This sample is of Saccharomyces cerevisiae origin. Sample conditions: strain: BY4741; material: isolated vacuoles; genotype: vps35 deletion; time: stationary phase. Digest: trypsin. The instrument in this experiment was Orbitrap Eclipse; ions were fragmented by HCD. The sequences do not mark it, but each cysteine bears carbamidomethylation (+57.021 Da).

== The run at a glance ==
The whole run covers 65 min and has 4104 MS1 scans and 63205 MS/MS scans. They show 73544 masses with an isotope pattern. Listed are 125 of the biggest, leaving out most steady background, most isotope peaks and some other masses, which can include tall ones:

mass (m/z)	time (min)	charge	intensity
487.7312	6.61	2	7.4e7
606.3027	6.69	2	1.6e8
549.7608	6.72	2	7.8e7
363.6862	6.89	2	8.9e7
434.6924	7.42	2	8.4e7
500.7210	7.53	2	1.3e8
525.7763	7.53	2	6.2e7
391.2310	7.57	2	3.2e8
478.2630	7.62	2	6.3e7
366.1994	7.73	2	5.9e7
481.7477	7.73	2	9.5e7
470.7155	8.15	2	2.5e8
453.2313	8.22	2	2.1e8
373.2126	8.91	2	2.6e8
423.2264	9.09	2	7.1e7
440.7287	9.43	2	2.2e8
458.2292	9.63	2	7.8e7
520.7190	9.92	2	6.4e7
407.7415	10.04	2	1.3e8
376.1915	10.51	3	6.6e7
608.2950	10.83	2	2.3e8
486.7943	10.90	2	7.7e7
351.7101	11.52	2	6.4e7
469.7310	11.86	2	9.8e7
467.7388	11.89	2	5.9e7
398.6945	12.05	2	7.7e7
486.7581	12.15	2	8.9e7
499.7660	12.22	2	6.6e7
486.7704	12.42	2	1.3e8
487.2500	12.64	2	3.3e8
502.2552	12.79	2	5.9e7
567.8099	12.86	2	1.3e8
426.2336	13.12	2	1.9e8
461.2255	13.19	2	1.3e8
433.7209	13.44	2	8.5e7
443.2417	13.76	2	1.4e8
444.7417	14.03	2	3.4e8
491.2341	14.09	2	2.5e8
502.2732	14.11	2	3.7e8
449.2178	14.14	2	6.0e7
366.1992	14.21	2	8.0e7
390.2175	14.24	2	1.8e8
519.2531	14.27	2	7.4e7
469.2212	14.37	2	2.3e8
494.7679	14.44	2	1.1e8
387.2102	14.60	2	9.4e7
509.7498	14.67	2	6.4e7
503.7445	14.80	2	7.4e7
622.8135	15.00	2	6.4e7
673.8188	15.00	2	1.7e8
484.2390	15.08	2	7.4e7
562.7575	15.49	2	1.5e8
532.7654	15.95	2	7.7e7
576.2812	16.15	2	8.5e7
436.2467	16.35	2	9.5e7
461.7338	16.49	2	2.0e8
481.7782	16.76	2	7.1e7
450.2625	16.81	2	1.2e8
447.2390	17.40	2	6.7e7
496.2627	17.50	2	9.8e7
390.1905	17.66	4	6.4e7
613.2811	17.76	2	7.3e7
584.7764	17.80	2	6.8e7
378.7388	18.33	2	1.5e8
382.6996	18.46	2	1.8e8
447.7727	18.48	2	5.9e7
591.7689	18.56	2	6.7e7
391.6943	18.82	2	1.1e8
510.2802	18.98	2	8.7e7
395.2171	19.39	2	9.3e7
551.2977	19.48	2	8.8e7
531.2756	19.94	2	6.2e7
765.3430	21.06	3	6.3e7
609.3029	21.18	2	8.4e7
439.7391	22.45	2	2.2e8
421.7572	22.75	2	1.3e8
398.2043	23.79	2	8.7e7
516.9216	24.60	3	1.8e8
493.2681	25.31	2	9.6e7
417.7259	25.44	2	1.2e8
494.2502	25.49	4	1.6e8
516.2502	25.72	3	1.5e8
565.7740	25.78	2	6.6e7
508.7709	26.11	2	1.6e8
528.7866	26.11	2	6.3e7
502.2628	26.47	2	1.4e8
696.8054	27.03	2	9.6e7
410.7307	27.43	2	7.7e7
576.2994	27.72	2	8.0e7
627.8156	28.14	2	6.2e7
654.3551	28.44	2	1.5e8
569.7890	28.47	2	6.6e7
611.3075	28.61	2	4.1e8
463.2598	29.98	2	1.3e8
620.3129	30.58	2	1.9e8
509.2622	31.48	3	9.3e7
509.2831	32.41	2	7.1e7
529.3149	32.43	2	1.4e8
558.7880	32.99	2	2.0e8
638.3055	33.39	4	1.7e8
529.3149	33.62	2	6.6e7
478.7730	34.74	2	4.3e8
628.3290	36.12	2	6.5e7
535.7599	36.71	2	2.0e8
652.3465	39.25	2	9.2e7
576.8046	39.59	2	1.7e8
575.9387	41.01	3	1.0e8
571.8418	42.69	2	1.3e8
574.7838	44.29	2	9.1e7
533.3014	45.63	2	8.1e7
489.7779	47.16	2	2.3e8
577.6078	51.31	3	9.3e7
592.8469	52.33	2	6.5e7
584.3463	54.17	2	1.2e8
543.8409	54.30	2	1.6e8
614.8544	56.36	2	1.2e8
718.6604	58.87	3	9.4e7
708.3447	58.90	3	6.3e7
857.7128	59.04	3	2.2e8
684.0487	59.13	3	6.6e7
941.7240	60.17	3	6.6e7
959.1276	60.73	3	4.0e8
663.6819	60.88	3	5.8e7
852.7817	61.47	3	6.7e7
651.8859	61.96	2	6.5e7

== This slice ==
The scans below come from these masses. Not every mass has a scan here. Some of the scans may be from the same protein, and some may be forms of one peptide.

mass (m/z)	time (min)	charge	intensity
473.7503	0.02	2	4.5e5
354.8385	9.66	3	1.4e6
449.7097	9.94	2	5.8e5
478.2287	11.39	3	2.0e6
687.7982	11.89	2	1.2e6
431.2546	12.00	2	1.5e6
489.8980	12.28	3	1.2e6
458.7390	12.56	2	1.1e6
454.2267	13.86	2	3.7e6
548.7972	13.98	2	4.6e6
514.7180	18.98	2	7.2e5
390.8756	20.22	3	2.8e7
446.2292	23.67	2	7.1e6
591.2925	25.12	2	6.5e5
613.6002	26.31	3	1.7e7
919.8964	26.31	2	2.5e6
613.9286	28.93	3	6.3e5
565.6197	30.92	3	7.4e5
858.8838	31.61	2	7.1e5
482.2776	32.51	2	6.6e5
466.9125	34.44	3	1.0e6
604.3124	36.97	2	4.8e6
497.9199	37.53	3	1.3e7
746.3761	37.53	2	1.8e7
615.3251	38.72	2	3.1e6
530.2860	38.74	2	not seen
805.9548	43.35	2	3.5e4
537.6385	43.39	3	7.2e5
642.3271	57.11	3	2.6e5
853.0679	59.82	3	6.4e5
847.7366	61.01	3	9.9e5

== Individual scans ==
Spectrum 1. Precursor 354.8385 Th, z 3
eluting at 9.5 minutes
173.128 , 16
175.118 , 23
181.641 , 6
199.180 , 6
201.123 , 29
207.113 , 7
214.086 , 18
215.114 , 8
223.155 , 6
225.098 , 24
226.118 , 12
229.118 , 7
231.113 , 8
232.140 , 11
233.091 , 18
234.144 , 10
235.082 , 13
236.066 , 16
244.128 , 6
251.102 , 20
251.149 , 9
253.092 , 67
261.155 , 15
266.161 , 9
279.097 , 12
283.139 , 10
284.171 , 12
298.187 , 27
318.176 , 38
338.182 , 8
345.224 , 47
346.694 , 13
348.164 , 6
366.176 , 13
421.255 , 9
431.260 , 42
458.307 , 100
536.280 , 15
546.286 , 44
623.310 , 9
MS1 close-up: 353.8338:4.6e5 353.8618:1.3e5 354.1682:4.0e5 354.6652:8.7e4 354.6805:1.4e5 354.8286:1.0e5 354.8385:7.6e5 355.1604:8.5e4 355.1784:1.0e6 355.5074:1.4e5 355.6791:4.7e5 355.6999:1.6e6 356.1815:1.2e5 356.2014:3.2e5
Annotated peaks: [(284.171, "y2 +HK"), (266.161, "y2-18"), (623.310, "y5-17"), (231.113, "b2-64")]
Best match: FM[Oxidation]QENLHK
Est. probability: 60%
From: ATP-dependent bile acid permease (YBT1, P32386), if the peptide is right

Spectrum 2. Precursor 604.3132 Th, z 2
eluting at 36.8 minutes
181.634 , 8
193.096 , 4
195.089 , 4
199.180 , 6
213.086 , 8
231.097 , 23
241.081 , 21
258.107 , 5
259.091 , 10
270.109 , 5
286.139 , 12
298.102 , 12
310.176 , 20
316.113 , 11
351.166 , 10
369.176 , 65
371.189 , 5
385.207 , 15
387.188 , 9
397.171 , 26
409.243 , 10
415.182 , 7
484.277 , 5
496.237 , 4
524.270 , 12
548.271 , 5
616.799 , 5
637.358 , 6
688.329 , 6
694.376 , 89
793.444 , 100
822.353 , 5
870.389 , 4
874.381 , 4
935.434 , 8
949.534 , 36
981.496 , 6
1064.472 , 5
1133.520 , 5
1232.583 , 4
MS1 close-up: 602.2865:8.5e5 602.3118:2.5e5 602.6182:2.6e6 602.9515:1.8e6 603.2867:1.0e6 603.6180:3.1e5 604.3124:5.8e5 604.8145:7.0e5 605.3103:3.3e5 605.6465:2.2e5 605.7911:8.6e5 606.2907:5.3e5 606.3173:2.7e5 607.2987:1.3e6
Annotated peaks: [(310.176, "y2 +YK"), (409.243, "y3 +V"), (524.270, "y4 +D"), (637.358, "y5 +L"), (694.376, "y6 +G"), (793.444, "y7 +V"), (949.534, "y9 +GV"), (259.091, "b2 +EE"), (316.113, "b3 +G"), (415.182, "b4 +V"), (241.081, "b2-18"), (298.102, "b3-18"), (397.171, "b4-18"), (496.237, "b5-18"), (231.097, "a2"), (387.188, "a4"), (286.139, "int. EGV"), (385.207, "int. EGVV")]
Best match: EEGVVGLDVYK
Est. probability: 99%
From: ATP-dependent bile acid permease (YBT1, P32386)

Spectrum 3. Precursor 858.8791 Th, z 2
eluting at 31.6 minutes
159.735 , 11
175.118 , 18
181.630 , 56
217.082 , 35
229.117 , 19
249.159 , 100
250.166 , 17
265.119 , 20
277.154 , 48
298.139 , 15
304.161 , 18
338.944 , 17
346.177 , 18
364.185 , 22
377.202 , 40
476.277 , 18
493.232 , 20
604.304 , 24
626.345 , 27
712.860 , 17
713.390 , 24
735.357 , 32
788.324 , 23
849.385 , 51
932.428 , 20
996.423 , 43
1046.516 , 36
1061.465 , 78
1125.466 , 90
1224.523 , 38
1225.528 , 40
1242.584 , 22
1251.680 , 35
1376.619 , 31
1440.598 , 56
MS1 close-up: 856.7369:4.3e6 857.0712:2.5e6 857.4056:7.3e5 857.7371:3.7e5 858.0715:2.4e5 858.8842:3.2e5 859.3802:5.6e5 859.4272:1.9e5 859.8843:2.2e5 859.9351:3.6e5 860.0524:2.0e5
Annotated peaks: [(175.118, "y1 +R"), (304.161, "y2 +E"), (604.304, "y5 +NSV"), (735.357, "y6 +M"), (849.385, "y7 +N"), (996.423, "y8 +M[Oxidation]"), (1125.466, "y9 +E"), (1224.523, "y10 +V"), (1440.598, "y12 +SE"), (277.154, "b2 +LY"), (364.185, "b3 +S"), (493.232, "b4 +E"), (932.428, "y8-64"), (1061.465, "y9-64"), (346.177, "b3-18"), (249.159, "a2"), (217.082, "int. SE"), (229.117, "int. EV"), (1225.528, "y10+i")]
Best match: LYSEVEM[Oxidation]NMNSVER
Est. probability: 99%
From: ATP-dependent bile acid permease (YBT1, P32386)

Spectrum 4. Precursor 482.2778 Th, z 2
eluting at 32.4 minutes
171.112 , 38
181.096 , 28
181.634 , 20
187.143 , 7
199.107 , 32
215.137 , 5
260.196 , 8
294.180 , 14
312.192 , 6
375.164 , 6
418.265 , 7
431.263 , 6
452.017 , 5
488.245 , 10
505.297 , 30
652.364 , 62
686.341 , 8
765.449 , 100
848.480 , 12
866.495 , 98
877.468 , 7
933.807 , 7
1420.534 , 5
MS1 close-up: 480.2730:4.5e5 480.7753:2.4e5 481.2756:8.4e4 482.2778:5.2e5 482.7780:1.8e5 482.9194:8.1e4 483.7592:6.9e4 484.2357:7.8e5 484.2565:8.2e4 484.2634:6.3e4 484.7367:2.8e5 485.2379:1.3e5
Annotated peaks: [(260.196, "y2 +IK"), (418.265, "y4 +GT"), (505.297, "y5 +S"), (652.364, "y6 +F"), (765.449, "y7 +L"), (866.495, "y8 +T"), (199.107, "b2 +PT"), (312.192, "b3 +L"), (848.480, "y8-18"), (181.096, "b2-18"), (294.180, "b3-18"), (171.112, "a2"), (187.143, "int. TL-28"), (215.137, "int. TL")]
Best match: PTLFSGTIK
Est. probability: 99%
From: ATP-dependent bile acid permease (YBT1, P32386)

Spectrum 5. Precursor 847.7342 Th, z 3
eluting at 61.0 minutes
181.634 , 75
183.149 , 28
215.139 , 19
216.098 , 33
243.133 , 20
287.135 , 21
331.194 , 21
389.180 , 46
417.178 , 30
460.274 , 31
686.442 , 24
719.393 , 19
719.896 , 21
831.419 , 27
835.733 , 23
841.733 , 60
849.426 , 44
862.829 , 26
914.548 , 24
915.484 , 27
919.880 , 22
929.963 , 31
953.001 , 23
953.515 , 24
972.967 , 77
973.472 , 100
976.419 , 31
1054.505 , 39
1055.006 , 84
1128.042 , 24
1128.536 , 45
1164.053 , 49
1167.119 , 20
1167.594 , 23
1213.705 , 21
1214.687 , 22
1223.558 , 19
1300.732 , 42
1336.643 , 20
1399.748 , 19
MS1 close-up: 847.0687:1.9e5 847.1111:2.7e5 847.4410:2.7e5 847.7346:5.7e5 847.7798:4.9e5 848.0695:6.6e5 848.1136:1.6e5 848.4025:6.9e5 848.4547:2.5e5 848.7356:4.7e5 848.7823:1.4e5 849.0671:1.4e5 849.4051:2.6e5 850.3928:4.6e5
Annotated peaks: [(460.274, "y4"), (686.442, "y6 +LI"), (914.548, "y8 +DI"), (1213.705, "y11 +GEL"), (1300.732, "y12 +S"), (719.393, "y13^2 +H"), (972.967, "y17^2"), (1054.505, "y18^2 +Y"), (1128.042, "y19^2 +F"), (216.098, "b2 +QS"), (287.135, "b3 +A"), (417.178, "b4-17"), (862.829, "b15-18^2"), (919.880, "b16-17^2"), (976.419, "b17-17^2"), (841.733, "precursor-18^3"), (719.896, "y13^2+i"), (973.472, "y17^2+i"), (1055.006, "y18^2+i"), (1128.536, "y19^2+i")]
Best match: QSAFYSMCEHSGELDILIELAK
Est. probability: 90%
From: ATP-dependent bile acid permease (YBT1, P32386)

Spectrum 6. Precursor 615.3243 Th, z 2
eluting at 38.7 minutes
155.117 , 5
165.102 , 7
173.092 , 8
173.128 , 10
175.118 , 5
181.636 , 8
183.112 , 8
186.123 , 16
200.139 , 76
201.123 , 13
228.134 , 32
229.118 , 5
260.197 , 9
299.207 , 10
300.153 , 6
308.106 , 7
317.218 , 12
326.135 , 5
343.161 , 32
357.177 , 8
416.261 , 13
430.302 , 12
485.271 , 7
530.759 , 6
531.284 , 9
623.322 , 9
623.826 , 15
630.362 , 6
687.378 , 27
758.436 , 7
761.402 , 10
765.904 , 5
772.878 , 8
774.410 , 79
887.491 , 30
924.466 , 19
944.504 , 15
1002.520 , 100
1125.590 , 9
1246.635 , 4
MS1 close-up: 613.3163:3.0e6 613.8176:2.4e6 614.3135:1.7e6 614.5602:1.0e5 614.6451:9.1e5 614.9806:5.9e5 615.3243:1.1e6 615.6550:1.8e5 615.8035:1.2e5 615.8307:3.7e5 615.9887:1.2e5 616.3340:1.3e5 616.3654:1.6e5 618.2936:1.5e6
Annotated peaks: [(175.118, "y1 +R"), (416.261, "y3 +LQ"), (531.284, "y4 +D"), (630.362, "y5 +V"), (687.378, "y6 +G"), (774.410, "y7 +S"), (887.491, "y8 +I"), (1002.520, "y9 +D"), (228.134, "b2 +NI"), (343.161, "b3 +D"), (326.135, "b3-17"), (200.139, "a2"), (173.128, "int. IS-28"), (183.112, "int. IS-18"), (201.123, "int. IS"), (229.118, "int. ID"), (357.177, "int. DLQ")]
Best match: NIDISGVDLQR
Est. probability: 99%
From: ATP-dependent bile acid permease (YBT1, P32386)

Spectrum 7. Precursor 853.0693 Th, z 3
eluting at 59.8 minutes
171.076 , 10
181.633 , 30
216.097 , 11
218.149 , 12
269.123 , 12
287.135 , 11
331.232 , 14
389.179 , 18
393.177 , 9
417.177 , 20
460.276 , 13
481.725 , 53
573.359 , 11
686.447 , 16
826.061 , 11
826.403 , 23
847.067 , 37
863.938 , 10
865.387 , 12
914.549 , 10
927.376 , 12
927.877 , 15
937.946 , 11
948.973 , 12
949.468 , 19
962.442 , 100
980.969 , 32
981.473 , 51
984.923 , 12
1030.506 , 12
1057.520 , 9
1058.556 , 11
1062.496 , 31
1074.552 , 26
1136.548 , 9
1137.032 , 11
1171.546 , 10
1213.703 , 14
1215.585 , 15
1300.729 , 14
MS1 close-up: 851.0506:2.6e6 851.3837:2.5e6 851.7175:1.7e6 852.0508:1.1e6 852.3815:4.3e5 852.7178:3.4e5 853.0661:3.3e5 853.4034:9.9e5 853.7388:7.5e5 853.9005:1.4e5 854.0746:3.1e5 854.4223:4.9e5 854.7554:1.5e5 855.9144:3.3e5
Against scan 5, the neutral mass is about 16.01 Da heavier. Shared peaks include that scan's b2, b3, y4, y6, y8, y11 and y12. Shifted by that mass, divided by the ion's charge: that scan's y17^2 to 980.969, y18^2 to 1062.496.
Annotated peaks: [(218.149, "y2 +AK"), (331.232, "y3 +L"), (460.276, "y4 +E"), (573.359, "y5 +I"), (686.447, "y6 +L"), (914.549, "y8 +DI"), (1213.703, "y11 +GEL"), (1300.729, "y12 +S"), (863.938, "y15^2 +CEH"), (980.969, "y17^2 +SM[Oxidation]"), (1062.496, "y18^2 +Y"), (1171.546, "y20^2 +AF"), (216.097, "b2 +QS"), (287.135, "b3 +A"), (948.973, "y17-64^2"), (1030.506, "y18-64^2"), (269.123, "b3-18"), (417.177, "b4-17"), (927.376, "b16-18^2"), (927.877, "b16-17^2"), (847.067, "precursor-18^3"), (949.468, "y17-64^2+i"), (981.473, "y17^2+i")]
Best match: QSAFYSM[Oxidation]CEHSGELDILIELAK
Est. probability: 99%
From: ATP-dependent bile acid permease (YBT1, P32386)

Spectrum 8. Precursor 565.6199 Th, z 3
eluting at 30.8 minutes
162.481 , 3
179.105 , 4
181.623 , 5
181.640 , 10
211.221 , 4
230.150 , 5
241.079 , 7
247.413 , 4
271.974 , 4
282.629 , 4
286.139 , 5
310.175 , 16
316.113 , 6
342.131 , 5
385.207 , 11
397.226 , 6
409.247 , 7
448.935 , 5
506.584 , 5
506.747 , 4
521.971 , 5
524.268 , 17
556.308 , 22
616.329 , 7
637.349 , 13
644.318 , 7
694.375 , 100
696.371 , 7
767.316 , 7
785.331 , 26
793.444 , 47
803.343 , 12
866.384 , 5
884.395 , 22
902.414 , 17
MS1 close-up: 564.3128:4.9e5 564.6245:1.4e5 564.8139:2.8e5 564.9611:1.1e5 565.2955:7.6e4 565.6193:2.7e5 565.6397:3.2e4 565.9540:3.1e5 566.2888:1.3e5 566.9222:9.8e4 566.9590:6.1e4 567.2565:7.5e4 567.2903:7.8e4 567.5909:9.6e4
Against scan 2, this peptide measures about 487.23 Da heavier. The peaks in common include scan 2's y2, y3, y4, y5, y6 and y7. Shifted by that mass: that scan's b3 to 803.343 (b7 here), b4 to 902.414 (b8 here).
Annotated peaks: [(310.175, "y2 +YK"), (409.247, "y3 +V"), (524.268, "y4 +D"), (637.349, "y5 +L"), (694.375, "y6 +G"), (793.444, "y7 +V"), (397.226, "y7^2"), (803.343, "b7"), (902.414, "b8 +V"), (241.079, "b2-18"), (342.131, "b3-18"), (785.331, "b7-18"), (884.395, "b8-18"), (230.150, "int. TK"), (286.139, "int. EGV"), (316.113, "int. EEG"), (385.207, "int. EGVV")]
Best match: EETKEEGVVGLDVYK
Est. probability: 99%
From: ATP-dependent bile acid permease (YBT1, P32386)

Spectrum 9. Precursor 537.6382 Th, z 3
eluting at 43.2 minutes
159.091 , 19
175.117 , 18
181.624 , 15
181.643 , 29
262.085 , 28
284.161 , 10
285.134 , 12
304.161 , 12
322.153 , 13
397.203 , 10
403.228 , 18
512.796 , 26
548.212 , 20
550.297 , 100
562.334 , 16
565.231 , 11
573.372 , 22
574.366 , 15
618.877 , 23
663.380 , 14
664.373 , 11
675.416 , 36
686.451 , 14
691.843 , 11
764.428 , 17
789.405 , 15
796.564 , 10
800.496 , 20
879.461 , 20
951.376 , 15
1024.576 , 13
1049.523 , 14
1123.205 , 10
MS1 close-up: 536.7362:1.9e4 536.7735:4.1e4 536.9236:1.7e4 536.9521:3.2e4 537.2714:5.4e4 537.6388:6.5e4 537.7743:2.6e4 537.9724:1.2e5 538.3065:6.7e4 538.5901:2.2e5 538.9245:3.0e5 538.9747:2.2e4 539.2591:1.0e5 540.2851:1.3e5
Annotated peaks: [(175.117, "y1 +R"), (573.372, "y5"), (686.451, "y6 +I"), (800.496, "y7 +N"), (1024.576, "y9 +SH"), (512.796, "y9^2"), (562.334, "y10^2 +V"), (618.877, "y11^2 +L"), (675.416, "y12^2 +I"), (262.085, "b2 +TC"), (397.203, "b7-18^2")]
Best match: TCILVSHNIALTLR
Est. probability: 99%
From: ATP-dependent bile acid permease (YBT1, P32386)

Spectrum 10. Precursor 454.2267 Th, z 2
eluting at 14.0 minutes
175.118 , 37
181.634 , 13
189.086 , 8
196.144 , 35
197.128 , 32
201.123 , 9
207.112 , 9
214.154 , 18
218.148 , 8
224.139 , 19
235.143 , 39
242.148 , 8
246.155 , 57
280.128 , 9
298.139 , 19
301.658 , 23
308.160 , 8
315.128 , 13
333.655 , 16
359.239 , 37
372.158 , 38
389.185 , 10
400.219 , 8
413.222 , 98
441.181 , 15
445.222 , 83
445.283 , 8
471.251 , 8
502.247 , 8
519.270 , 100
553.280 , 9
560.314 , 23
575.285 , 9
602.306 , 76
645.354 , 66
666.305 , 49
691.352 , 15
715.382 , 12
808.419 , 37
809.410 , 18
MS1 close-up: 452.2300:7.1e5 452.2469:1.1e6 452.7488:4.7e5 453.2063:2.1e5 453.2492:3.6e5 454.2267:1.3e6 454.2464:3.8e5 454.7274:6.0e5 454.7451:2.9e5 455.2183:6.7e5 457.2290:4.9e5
Annotated peaks: [(175.118, "y1 +R"), (246.155, "y2 +A"), (359.239, "y3 +L"), (519.270, "y4 +C"), (666.305, "y5 +M[Oxidation]"), (333.655, "y5^2"), (242.148, "b2 +QL"), (389.185, "b3 +M[Oxidation]"), (502.247, "y4-17"), (602.306, "y5-64"), (301.658, "y5-64^2"), (224.139, "b2-18"), (372.158, "b3-17"), (214.154, "a2"), (445.222, "precursor-18^2")]
Best match: QLM[Oxidation]CLAR
Est. probability: 99%
From: ATP-dependent bile acid permease (YBT1, P32386)

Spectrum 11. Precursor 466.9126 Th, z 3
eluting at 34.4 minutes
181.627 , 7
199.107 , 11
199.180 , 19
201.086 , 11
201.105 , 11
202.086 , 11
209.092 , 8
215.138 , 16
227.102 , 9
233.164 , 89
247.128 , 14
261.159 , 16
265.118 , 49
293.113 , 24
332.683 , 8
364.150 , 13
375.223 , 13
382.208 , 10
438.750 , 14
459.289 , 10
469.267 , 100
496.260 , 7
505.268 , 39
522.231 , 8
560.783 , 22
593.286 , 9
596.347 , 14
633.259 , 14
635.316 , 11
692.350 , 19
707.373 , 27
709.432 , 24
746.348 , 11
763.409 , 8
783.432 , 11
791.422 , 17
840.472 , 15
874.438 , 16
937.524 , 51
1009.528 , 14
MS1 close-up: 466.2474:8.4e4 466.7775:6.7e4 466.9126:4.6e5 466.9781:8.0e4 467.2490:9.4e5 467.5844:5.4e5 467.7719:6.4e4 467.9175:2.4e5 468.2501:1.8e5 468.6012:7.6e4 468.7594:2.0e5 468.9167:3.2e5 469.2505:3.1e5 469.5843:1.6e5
Annotated peaks: [(247.128, "y2 +ID"), (375.223, "y3 +K"), (783.432, "y7"), (1009.528, "y9 +PE"), (505.268, "y9^2"), (261.159, "b2 +FL"), (496.260, "y9-18^2"), (560.783, "y10-18^2"), (233.164, "a2"), (522.231, "int. PETGH"), (635.316, "int. PETGHI")]
Best match: FLEPETGHIKID
Est. probability: 85%
From: ATP-dependent bile acid permease (YBT1, P32386)

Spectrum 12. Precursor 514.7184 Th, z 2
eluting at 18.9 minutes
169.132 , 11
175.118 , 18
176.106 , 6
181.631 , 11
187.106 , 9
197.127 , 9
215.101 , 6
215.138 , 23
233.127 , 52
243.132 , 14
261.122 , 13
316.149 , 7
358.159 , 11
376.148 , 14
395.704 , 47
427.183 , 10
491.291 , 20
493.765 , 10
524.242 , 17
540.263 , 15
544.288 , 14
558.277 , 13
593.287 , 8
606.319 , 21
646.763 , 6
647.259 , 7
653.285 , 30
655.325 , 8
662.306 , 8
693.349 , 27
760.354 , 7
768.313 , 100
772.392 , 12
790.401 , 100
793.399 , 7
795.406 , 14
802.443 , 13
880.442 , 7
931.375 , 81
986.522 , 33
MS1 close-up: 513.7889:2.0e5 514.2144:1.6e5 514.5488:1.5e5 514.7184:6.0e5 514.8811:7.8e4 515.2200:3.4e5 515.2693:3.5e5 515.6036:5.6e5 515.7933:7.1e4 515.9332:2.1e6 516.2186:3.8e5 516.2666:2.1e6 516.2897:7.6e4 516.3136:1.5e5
Annotated peaks: [(175.118, "y1 +R"), (524.242, "y4 +FSD"), (653.285, "y5 +E"), (768.313, "y6 +D"), (931.375, "y7 +Y"), (261.122, "b2 +PY"), (376.148, "b3 +D"), (233.127, "a2")]
Best match: PYDEFSDR
Est. probability: 99%
From: ATP-dependent bile acid permease (YBT1, P32386)

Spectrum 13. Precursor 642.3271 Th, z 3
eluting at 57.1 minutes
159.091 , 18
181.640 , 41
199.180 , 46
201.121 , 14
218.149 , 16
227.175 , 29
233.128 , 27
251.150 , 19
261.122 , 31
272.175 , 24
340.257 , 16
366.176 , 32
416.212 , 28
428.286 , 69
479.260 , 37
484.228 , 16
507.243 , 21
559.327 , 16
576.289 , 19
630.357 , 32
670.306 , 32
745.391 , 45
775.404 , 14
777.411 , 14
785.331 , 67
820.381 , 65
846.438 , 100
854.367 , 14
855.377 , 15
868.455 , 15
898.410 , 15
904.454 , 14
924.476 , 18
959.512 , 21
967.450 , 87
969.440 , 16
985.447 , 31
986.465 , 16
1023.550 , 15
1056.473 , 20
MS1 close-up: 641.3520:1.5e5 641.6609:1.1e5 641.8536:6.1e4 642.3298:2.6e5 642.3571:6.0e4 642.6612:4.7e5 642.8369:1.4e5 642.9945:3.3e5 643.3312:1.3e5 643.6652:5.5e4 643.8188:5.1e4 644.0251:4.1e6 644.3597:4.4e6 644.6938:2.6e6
Annotated peaks: [(218.149, "y2 +AK"), (507.243, "y5 +SSD"), (670.306, "y6 +Y"), (785.331, "y7 +D"), (898.410, "y8 +I"), (985.447, "y9 +S"), (1056.473, "y10 +A"), (227.175, "b2 +II"), (340.257, "b3 +L"), (201.121, "y2-17"), (967.450, "y9-18"), (484.228, "y9-18^2"), (199.180, "a2")]
Best match: IILLDEATASIDYSSDAK
Est. probability: 99%
From: ATP-dependent bile acid permease (YBT1, P32386)

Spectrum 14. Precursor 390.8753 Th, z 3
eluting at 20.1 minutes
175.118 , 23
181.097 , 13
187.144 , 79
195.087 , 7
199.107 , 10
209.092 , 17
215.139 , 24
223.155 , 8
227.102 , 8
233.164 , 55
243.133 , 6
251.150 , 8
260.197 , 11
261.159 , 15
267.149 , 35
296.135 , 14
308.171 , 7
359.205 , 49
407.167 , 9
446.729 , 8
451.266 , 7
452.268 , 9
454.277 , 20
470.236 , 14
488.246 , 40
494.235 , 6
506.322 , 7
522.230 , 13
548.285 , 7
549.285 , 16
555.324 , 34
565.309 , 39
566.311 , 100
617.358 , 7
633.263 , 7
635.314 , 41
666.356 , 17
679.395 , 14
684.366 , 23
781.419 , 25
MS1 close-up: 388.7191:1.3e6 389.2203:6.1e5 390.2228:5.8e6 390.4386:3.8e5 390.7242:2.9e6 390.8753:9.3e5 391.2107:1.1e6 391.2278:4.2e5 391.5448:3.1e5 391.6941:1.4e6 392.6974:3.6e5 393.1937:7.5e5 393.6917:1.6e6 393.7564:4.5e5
Compared with scan 11, the neutral mass is about 228.11 Da lighter. Shared peaks include scan 11's b2. Shifted by that mass: scan 11's y7 to 555.324 (y5 here), y9 to 781.419 (y7 here).
Annotated peaks: [(260.197, "y2 +IK"), (454.277, "y4 +GH"), (555.324, "y5 +T"), (684.366, "y6 +E"), (781.419, "y7 +P"), (261.159, "b2 +FL"), (666.356, "y6-18"), (446.729, "y8-18^2"), (233.164, "a2"), (296.135, "int. TGH"), (308.171, "int. GHI"), (522.230, "int. PETGH"), (635.314, "int. PETGHI")]
Best match: FLEPETGHIK
Est. probability: 99%
From: ATP-dependent bile acid permease (YBT1, P32386)

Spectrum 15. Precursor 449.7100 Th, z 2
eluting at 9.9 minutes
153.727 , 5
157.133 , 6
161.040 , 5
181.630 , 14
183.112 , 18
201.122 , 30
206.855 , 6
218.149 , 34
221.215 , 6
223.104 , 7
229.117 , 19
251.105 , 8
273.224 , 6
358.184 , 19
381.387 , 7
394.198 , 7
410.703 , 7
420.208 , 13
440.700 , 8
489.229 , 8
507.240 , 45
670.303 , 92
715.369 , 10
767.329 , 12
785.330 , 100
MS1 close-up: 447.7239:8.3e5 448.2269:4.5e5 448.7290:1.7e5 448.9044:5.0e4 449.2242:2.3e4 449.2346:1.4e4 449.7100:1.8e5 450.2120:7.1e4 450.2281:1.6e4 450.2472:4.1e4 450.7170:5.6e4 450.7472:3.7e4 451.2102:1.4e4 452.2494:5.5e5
Against scan 13, this peptide measures about 1026.55 Da lighter. The peaks in common include that scan's y2, y5, y6 and y7.
Annotated peaks: [(218.149, "y2 +AK"), (420.208, "y4 +SD"), (507.240, "y5 +S"), (670.303, "y6 +Y"), (785.330, "y7 +D"), (229.117, "b2 +ID"), (489.229, "y5-18"), (201.122, "a2"), (440.700, "precursor-18^2")]
Best match: IDYSSDAK
Est. probability: 99%
From: ATP-dependent bile acid permease (YBT1, P32386)

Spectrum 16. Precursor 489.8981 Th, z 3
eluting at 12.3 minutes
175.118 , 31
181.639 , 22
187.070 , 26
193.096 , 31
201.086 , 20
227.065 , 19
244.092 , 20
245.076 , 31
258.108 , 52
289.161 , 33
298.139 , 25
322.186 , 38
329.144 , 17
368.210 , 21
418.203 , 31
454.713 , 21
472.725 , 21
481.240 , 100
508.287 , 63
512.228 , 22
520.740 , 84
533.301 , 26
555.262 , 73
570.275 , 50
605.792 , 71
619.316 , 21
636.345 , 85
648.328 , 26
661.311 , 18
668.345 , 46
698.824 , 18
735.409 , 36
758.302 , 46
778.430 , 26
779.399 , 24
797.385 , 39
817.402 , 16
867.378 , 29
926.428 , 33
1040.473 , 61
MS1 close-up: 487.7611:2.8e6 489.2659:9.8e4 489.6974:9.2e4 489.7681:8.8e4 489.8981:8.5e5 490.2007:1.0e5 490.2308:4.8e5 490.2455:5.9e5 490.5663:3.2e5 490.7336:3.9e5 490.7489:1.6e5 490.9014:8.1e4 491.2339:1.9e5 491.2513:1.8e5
Annotated peaks: [(175.118, "y1 +R"), (289.161, "y2 +N"), (418.203, "y3 +E"), (555.262, "y4 +H"), (668.345, "y5 +L"), (797.385, "y6 +E"), (926.428, "y7 +E"), (1040.473, "y8 +N"), (520.740, "y8^2"), (570.275, "y9^2 +V"), (605.792, "y10^2 +A"), (698.824, "y12^2 +GE"), (258.108, "b3 +AGE"), (329.144, "b4 +A"), (454.713, "y7-18^2"), (512.228, "y8-17^2"), (661.311, "y11-18^2"), (187.070, "int. GE"), (201.086, "int. EA"), (244.092, "int. NE")]
Best match: AGEAVNEELHENR
Est. probability: 99%
From: SAGA complex subunit HFI1 (HFI1, Q12060)

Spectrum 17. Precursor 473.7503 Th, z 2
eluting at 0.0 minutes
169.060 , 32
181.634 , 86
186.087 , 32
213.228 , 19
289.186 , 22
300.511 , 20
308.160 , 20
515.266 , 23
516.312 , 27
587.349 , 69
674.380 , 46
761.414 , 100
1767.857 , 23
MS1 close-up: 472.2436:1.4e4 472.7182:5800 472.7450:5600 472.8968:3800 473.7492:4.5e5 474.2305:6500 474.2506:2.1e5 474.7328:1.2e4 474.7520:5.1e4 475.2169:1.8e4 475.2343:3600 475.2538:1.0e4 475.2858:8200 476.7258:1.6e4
Annotated peaks: [(289.186, "y3 +AAK"), (516.312, "y5 +NL"), (587.349, "y6 +A"), (674.380, "y7 +S"), (761.414, "y8 +S"), (186.087, "b2 +AN"), (169.060, "b2-17")]
Best match: ANSSANLAAK
Est. probability: 99%
From: ATP-dependent bile acid permease (YBT1, P32386)

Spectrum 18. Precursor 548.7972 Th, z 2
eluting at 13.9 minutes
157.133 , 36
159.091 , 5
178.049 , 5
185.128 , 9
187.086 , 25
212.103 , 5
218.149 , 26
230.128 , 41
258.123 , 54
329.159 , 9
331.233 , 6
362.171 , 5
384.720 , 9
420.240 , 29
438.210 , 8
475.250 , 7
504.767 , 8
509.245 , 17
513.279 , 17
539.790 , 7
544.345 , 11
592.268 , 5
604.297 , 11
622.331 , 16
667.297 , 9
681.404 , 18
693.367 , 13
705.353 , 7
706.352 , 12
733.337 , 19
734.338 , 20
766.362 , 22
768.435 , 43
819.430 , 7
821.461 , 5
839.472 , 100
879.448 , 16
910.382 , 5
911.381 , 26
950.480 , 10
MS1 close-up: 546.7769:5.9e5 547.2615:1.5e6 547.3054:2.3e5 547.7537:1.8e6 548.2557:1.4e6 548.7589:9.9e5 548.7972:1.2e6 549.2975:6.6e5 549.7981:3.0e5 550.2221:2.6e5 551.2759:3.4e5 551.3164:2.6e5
Annotated peaks: [(218.149, "y2 +AK"), (331.233, "y3 +I"), (544.345, "y5 +NV"), (681.404, "y6 +H"), (768.435, "y7 +S"), (384.720, "y7^2"), (839.472, "y8 +A"), (420.240, "y8^2"), (513.279, "y9^2 +W"), (258.123, "b2 +AW"), (329.159, "b3 +A"), (667.297, "b6 +SHN"), (766.362, "b7 +V"), (879.448, "b8 +I"), (950.480, "b9 +A"), (821.461, "y8-18"), (504.767, "y9-17^2"), (230.128, "a2"), (539.790, "precursor-18^2"), (157.133, "int. IA-28"), (185.128, "int. IA"), (438.210, "int. SHNV"), (159.091, "immonium W")]
Best match: AWASHNVIAK
Est. probability: 99%
From: ATP-dependent bile acid permease (YBT1, P32386)

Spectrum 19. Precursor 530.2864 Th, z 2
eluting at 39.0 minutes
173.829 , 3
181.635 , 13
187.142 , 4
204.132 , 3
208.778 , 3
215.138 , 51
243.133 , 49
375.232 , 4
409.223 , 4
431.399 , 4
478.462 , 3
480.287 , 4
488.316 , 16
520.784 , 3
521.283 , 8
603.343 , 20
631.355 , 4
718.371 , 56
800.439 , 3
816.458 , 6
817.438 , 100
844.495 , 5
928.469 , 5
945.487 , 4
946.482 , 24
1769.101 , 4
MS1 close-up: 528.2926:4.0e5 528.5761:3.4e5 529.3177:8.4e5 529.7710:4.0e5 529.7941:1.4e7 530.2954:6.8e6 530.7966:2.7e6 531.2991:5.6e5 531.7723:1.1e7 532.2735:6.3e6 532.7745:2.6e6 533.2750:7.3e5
Annotated peaks: [(375.232, "y3 +SLR"), (488.316, "y4 +L"), (603.343, "y5 +D"), (718.371, "y6 +N[Deamidated]"), (817.438, "y7 +V"), (409.223, "y7^2"), (946.482, "y8 +E"), (243.133, "b2 +IE"), (928.469, "y8-18"), (215.138, "a2"), (521.283, "precursor-18^2")]
Best match: IEVN[Deamidated]DLSLR
Est. probability: 99%
From: ATP-dependent bile acid permease (YBT1, P32386)

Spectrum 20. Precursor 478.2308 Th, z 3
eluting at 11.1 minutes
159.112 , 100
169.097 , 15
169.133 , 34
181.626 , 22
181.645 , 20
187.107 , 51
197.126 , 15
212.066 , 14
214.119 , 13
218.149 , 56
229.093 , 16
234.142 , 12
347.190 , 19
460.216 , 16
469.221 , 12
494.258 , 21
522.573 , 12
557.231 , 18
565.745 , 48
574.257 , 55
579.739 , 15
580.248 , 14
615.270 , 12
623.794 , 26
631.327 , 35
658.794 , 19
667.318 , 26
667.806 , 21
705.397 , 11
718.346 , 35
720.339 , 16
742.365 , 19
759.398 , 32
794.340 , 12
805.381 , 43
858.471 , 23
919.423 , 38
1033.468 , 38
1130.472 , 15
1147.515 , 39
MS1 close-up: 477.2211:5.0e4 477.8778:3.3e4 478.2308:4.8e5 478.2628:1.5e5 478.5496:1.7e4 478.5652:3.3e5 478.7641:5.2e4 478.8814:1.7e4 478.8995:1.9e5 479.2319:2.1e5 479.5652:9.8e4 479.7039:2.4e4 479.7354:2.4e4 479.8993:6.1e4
Annotated peaks: [(218.149, "y2 +AK"), (347.190, "y3 +E"), (494.258, "y4 +F"), (631.327, "y5 +H"), (718.346, "y6 +S"), (805.381, "y7 +S"), (919.423, "y8 +N"), (460.216, "y8^2"), (1033.468, "y9 +N"), (1147.515, "y10 +N"), (574.257, "y10^2"), (623.794, "y11^2 +V"), (667.318, "y12^2 +S"), (187.107, "b2 +VS"), (1130.472, "y10-17"), (565.745, "y10-17^2"), (615.270, "y11-17^2"), (658.794, "y12-17^2"), (169.097, "b2-18"), (159.112, "a2"), (214.119, "int. VN"), (229.093, "int. NN")]
Best match: VSVNNNSSHFEAK
Est. probability: 99%
From: ATP-dependent bile acid permease (YBT1, P32386)

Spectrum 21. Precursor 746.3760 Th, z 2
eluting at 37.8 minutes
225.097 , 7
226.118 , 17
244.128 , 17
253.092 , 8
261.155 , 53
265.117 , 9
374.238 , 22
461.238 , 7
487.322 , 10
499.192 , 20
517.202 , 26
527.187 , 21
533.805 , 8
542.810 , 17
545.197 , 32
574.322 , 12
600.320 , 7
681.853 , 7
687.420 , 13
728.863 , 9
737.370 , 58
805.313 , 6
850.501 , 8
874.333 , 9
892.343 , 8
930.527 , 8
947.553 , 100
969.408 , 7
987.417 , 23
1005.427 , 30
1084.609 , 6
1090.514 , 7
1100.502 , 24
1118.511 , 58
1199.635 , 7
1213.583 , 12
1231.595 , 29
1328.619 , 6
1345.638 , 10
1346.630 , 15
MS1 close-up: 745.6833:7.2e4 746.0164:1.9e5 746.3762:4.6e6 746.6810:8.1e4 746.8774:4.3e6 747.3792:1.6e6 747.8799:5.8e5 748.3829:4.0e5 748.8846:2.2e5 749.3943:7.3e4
Annotated peaks: [(261.155, "y2 +NK"), (374.238, "y3 +L"), (487.322, "y4 +L"), (850.501, "y7 +YSL"), (947.553, "y8 +P"), (1084.609, "y9 +H"), (542.810, "y9^2"), (1199.635, "y10 +D"), (600.320, "y10^2"), (681.853, "y11^2 +Y"), (545.197, "b4"), (805.313, "b6 +PY"), (892.343, "b7 +S"), (1005.427, "b8 +L"), (1118.511, "b9 +L"), (1231.595, "b10 +L"), (1345.638, "b11 +N"), (244.128, "y2-17"), (930.527, "y8-17"), (533.805, "y9-18^2"), (527.187, "b4-18"), (874.333, "b7-18"), (987.417, "b8-18"), (1100.502, "b9-18"), (1213.583, "b10-18"), (1328.619, "b11-17"), (265.117, "a2"), (517.202, "a4"), (1090.514, "a9"), (737.370, "precursor-18^2"), (225.097, "int. DH-28"), (253.092, "int. DH"), (461.238, "int. PYSL"), (574.322, "int. PYSLL"), (1346.630, "b11+i")]
Best match: EYDHPYSLLLNK
Est. probability: 99%
From: ATP-dependent bile acid permease (YBT1, P32386)

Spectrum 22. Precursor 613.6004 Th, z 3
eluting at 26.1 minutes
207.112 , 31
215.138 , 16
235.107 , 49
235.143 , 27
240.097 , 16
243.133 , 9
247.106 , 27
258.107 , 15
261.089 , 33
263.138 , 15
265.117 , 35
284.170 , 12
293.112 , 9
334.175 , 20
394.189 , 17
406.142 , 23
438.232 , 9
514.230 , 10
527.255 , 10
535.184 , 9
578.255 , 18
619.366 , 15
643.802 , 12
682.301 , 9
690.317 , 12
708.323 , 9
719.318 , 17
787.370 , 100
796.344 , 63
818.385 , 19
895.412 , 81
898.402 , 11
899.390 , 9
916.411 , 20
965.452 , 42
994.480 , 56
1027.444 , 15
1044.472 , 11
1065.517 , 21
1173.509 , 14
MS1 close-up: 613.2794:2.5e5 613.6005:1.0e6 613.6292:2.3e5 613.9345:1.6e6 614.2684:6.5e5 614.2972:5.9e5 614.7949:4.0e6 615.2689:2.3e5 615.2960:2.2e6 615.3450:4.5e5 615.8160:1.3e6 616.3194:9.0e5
Annotated peaks: [(284.170, "y2 +HK"), (207.112, "y3^2 +E"), (527.255, "y4 +N"), (690.317, "y5 +Y"), (787.370, "y6 +P"), (394.189, "y6^2"), (916.411, "y7 +E"), (1044.472, "y8 +Q"), (1173.509, "y9 +E"), (643.802, "y10^2 +I"), (708.323, "y11^2 +E"), (293.112, "b2 +EY"), (898.402, "y7-18"), (899.390, "y7-17"), (1027.444, "y8-17"), (514.230, "y8-17^2"), (578.255, "y9-18^2"), (406.142, "b3-18"), (535.184, "b4-18"), (265.117, "a2"), (215.138, "int. EI-28"), (240.097, "int. EQ-18"), (243.133, "int. EI"), (258.107, "int. EQ"), (261.089, "int. ME")]
Best match: EYMEIEQEPYNEHK
Est. probability: 99%
From: ATP-dependent bile acid permease (YBT1, P32386)

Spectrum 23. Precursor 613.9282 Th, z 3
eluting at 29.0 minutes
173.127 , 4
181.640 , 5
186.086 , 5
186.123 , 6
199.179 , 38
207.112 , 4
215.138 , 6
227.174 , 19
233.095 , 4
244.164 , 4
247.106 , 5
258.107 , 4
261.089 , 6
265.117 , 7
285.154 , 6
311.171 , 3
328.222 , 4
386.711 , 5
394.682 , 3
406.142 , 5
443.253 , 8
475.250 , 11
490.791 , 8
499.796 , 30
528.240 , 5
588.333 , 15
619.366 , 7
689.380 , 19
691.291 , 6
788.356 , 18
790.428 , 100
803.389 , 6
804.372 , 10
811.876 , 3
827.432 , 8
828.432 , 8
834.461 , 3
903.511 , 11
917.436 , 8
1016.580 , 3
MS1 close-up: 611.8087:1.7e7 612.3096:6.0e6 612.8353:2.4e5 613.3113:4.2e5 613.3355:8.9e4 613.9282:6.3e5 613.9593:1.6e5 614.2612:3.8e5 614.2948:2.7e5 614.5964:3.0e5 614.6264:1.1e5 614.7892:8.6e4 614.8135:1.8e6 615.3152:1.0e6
Annotated peaks: none made
Best match: no confident match

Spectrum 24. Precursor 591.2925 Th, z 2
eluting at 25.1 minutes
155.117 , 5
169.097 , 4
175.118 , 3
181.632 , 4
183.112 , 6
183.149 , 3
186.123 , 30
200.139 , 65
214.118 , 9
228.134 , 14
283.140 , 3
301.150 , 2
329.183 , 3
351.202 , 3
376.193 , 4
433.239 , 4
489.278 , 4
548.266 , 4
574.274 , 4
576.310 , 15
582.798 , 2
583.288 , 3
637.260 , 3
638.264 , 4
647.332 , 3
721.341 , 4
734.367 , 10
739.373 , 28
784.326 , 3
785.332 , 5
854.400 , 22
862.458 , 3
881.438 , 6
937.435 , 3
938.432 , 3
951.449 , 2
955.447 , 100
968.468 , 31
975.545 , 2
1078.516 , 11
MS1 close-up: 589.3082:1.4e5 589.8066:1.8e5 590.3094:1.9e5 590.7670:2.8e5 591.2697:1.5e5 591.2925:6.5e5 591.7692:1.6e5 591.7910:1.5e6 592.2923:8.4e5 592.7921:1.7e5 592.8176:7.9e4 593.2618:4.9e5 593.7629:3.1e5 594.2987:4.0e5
Annotated peaks: [(433.239, "y4"), (548.266, "y5 +D"), (647.332, "y6 +V"), (734.367, "y7 +S"), (881.438, "y8 +F"), (968.468, "y9 +S"), (214.118, "b2 +NV"), (301.150, "b3 +S"), (951.449, "y9-17"), (283.140, "b3-18"), (186.123, "a2")]
Best match: NVSFSVDAQSK
Est. probability: 99%
From: ATP-dependent bile acid permease (YBT1, P32386)

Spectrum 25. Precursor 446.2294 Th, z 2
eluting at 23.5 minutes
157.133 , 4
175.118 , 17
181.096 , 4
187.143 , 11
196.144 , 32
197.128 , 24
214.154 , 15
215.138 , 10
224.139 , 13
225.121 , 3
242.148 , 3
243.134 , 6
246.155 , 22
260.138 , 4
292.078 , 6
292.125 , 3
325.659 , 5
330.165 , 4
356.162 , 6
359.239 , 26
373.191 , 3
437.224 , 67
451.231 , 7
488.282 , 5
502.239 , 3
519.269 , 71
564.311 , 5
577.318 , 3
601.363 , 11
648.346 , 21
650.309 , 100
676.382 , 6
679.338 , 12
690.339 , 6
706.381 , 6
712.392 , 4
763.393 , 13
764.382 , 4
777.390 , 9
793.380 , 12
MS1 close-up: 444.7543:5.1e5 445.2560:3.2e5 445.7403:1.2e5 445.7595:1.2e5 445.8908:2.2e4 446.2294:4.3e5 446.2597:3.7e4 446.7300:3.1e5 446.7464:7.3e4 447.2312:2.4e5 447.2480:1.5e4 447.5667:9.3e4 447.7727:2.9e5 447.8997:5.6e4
Compared with scan 10, the neutral mass is about 15.99 Da lighter. Shared peaks include that scan's b2, y1, y2, y3 and y4. Shifted by that mass, divided by the ion's charge: scan 10's b3 to 373.191, y5 to 650.309, y5^2 to 325.659.
Annotated peaks: [(175.118, "y1 +R"), (246.155, "y2 +A"), (359.239, "y3 +L"), (519.269, "y4 +C"), (260.138, "y4^2"), (650.309, "y5 +M"), (325.659, "y5^2"), (763.393, "y6 +L"), (242.148, "b2 +QL"), (373.191, "b3 +M"), (502.239, "y4-17"), (224.139, "b2-18"), (225.121, "b2-17"), (356.162, "b3-17"), (214.154, "a2"), (437.224, "precursor-18^2"), (292.078, "int. MC")]
Best match: QLMCLAR
Est. probability: 99%
From: ATP-dependent bile acid permease (YBT1, P32386)

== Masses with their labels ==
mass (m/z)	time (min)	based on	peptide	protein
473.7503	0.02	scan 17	ANSSANLAAK	YBT1
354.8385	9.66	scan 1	FM[Oxidation]QENLHK (uncertain)	YBT1, if the peptide is right
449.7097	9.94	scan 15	IDYSSDAK	YBT1
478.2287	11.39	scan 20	VSVNNNSSHFEAK	YBT1
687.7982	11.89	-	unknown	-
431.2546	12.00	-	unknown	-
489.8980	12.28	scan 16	AGEAVNEELHENR	HFI1
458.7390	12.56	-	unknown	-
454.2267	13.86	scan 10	QLM[Oxidation]CLAR	YBT1
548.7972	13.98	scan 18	AWASHNVIAK	YBT1
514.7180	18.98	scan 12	PYDEFSDR	YBT1
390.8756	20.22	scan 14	FLEPETGHIK	YBT1
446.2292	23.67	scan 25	QLMCLAR	YBT1
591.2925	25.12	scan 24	NVSFSVDAQSK	YBT1
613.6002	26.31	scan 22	EYMEIEQEPYNEHK	YBT1
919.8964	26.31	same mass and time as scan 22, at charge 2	EYMEIEQEPYNEHK	YBT1
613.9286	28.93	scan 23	unknown	-
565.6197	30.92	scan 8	EETKEEGVVGLDVYK	YBT1
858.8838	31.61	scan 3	LYSEVEM[Oxidation]NMNSVER	YBT1
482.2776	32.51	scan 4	PTLFSGTIK	YBT1
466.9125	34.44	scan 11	FLEPETGHIKID	YBT1
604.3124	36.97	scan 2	EEGVVGLDVYK	YBT1
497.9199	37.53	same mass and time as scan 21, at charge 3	EYDHPYSLLLNK	YBT1
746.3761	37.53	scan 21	EYDHPYSLLLNK	YBT1
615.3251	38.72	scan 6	NIDISGVDLQR	YBT1
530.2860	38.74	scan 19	IEVN[Deamidated]DLSLR	YBT1
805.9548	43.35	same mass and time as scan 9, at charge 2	TCILVSHNIALTLR	YBT1
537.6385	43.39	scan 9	TCILVSHNIALTLR	YBT1
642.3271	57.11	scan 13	IILLDEATASIDYSSDAK	YBT1
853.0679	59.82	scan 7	QSAFYSM[Oxidation]CEHSGELDILIELAK	YBT1
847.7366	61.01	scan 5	QSAFYSMCEHSGELDILIELAK	YBT1

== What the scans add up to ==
- Scans 2, 3, 4, 5, 6, 7, 8, 9, 10, 11, 12, 13, 14, 15, 17, 18, 19, 20, 21, 22, 24 and 25: 20 peptides of ATP-dependent bile acid permease (YBT1, P32386). These scans cover residues 887-900, 942-951, 967-979, 1000-1014, 1049-1058, 1339-1352, 1355-1368, 1381-1389, 1400-1410, 1431-1453, 1465-1473, 1478-1485, 1545-1551, 1559-1576 and 1616-1649 of its 1661 residues. Scan 1 may belong here too.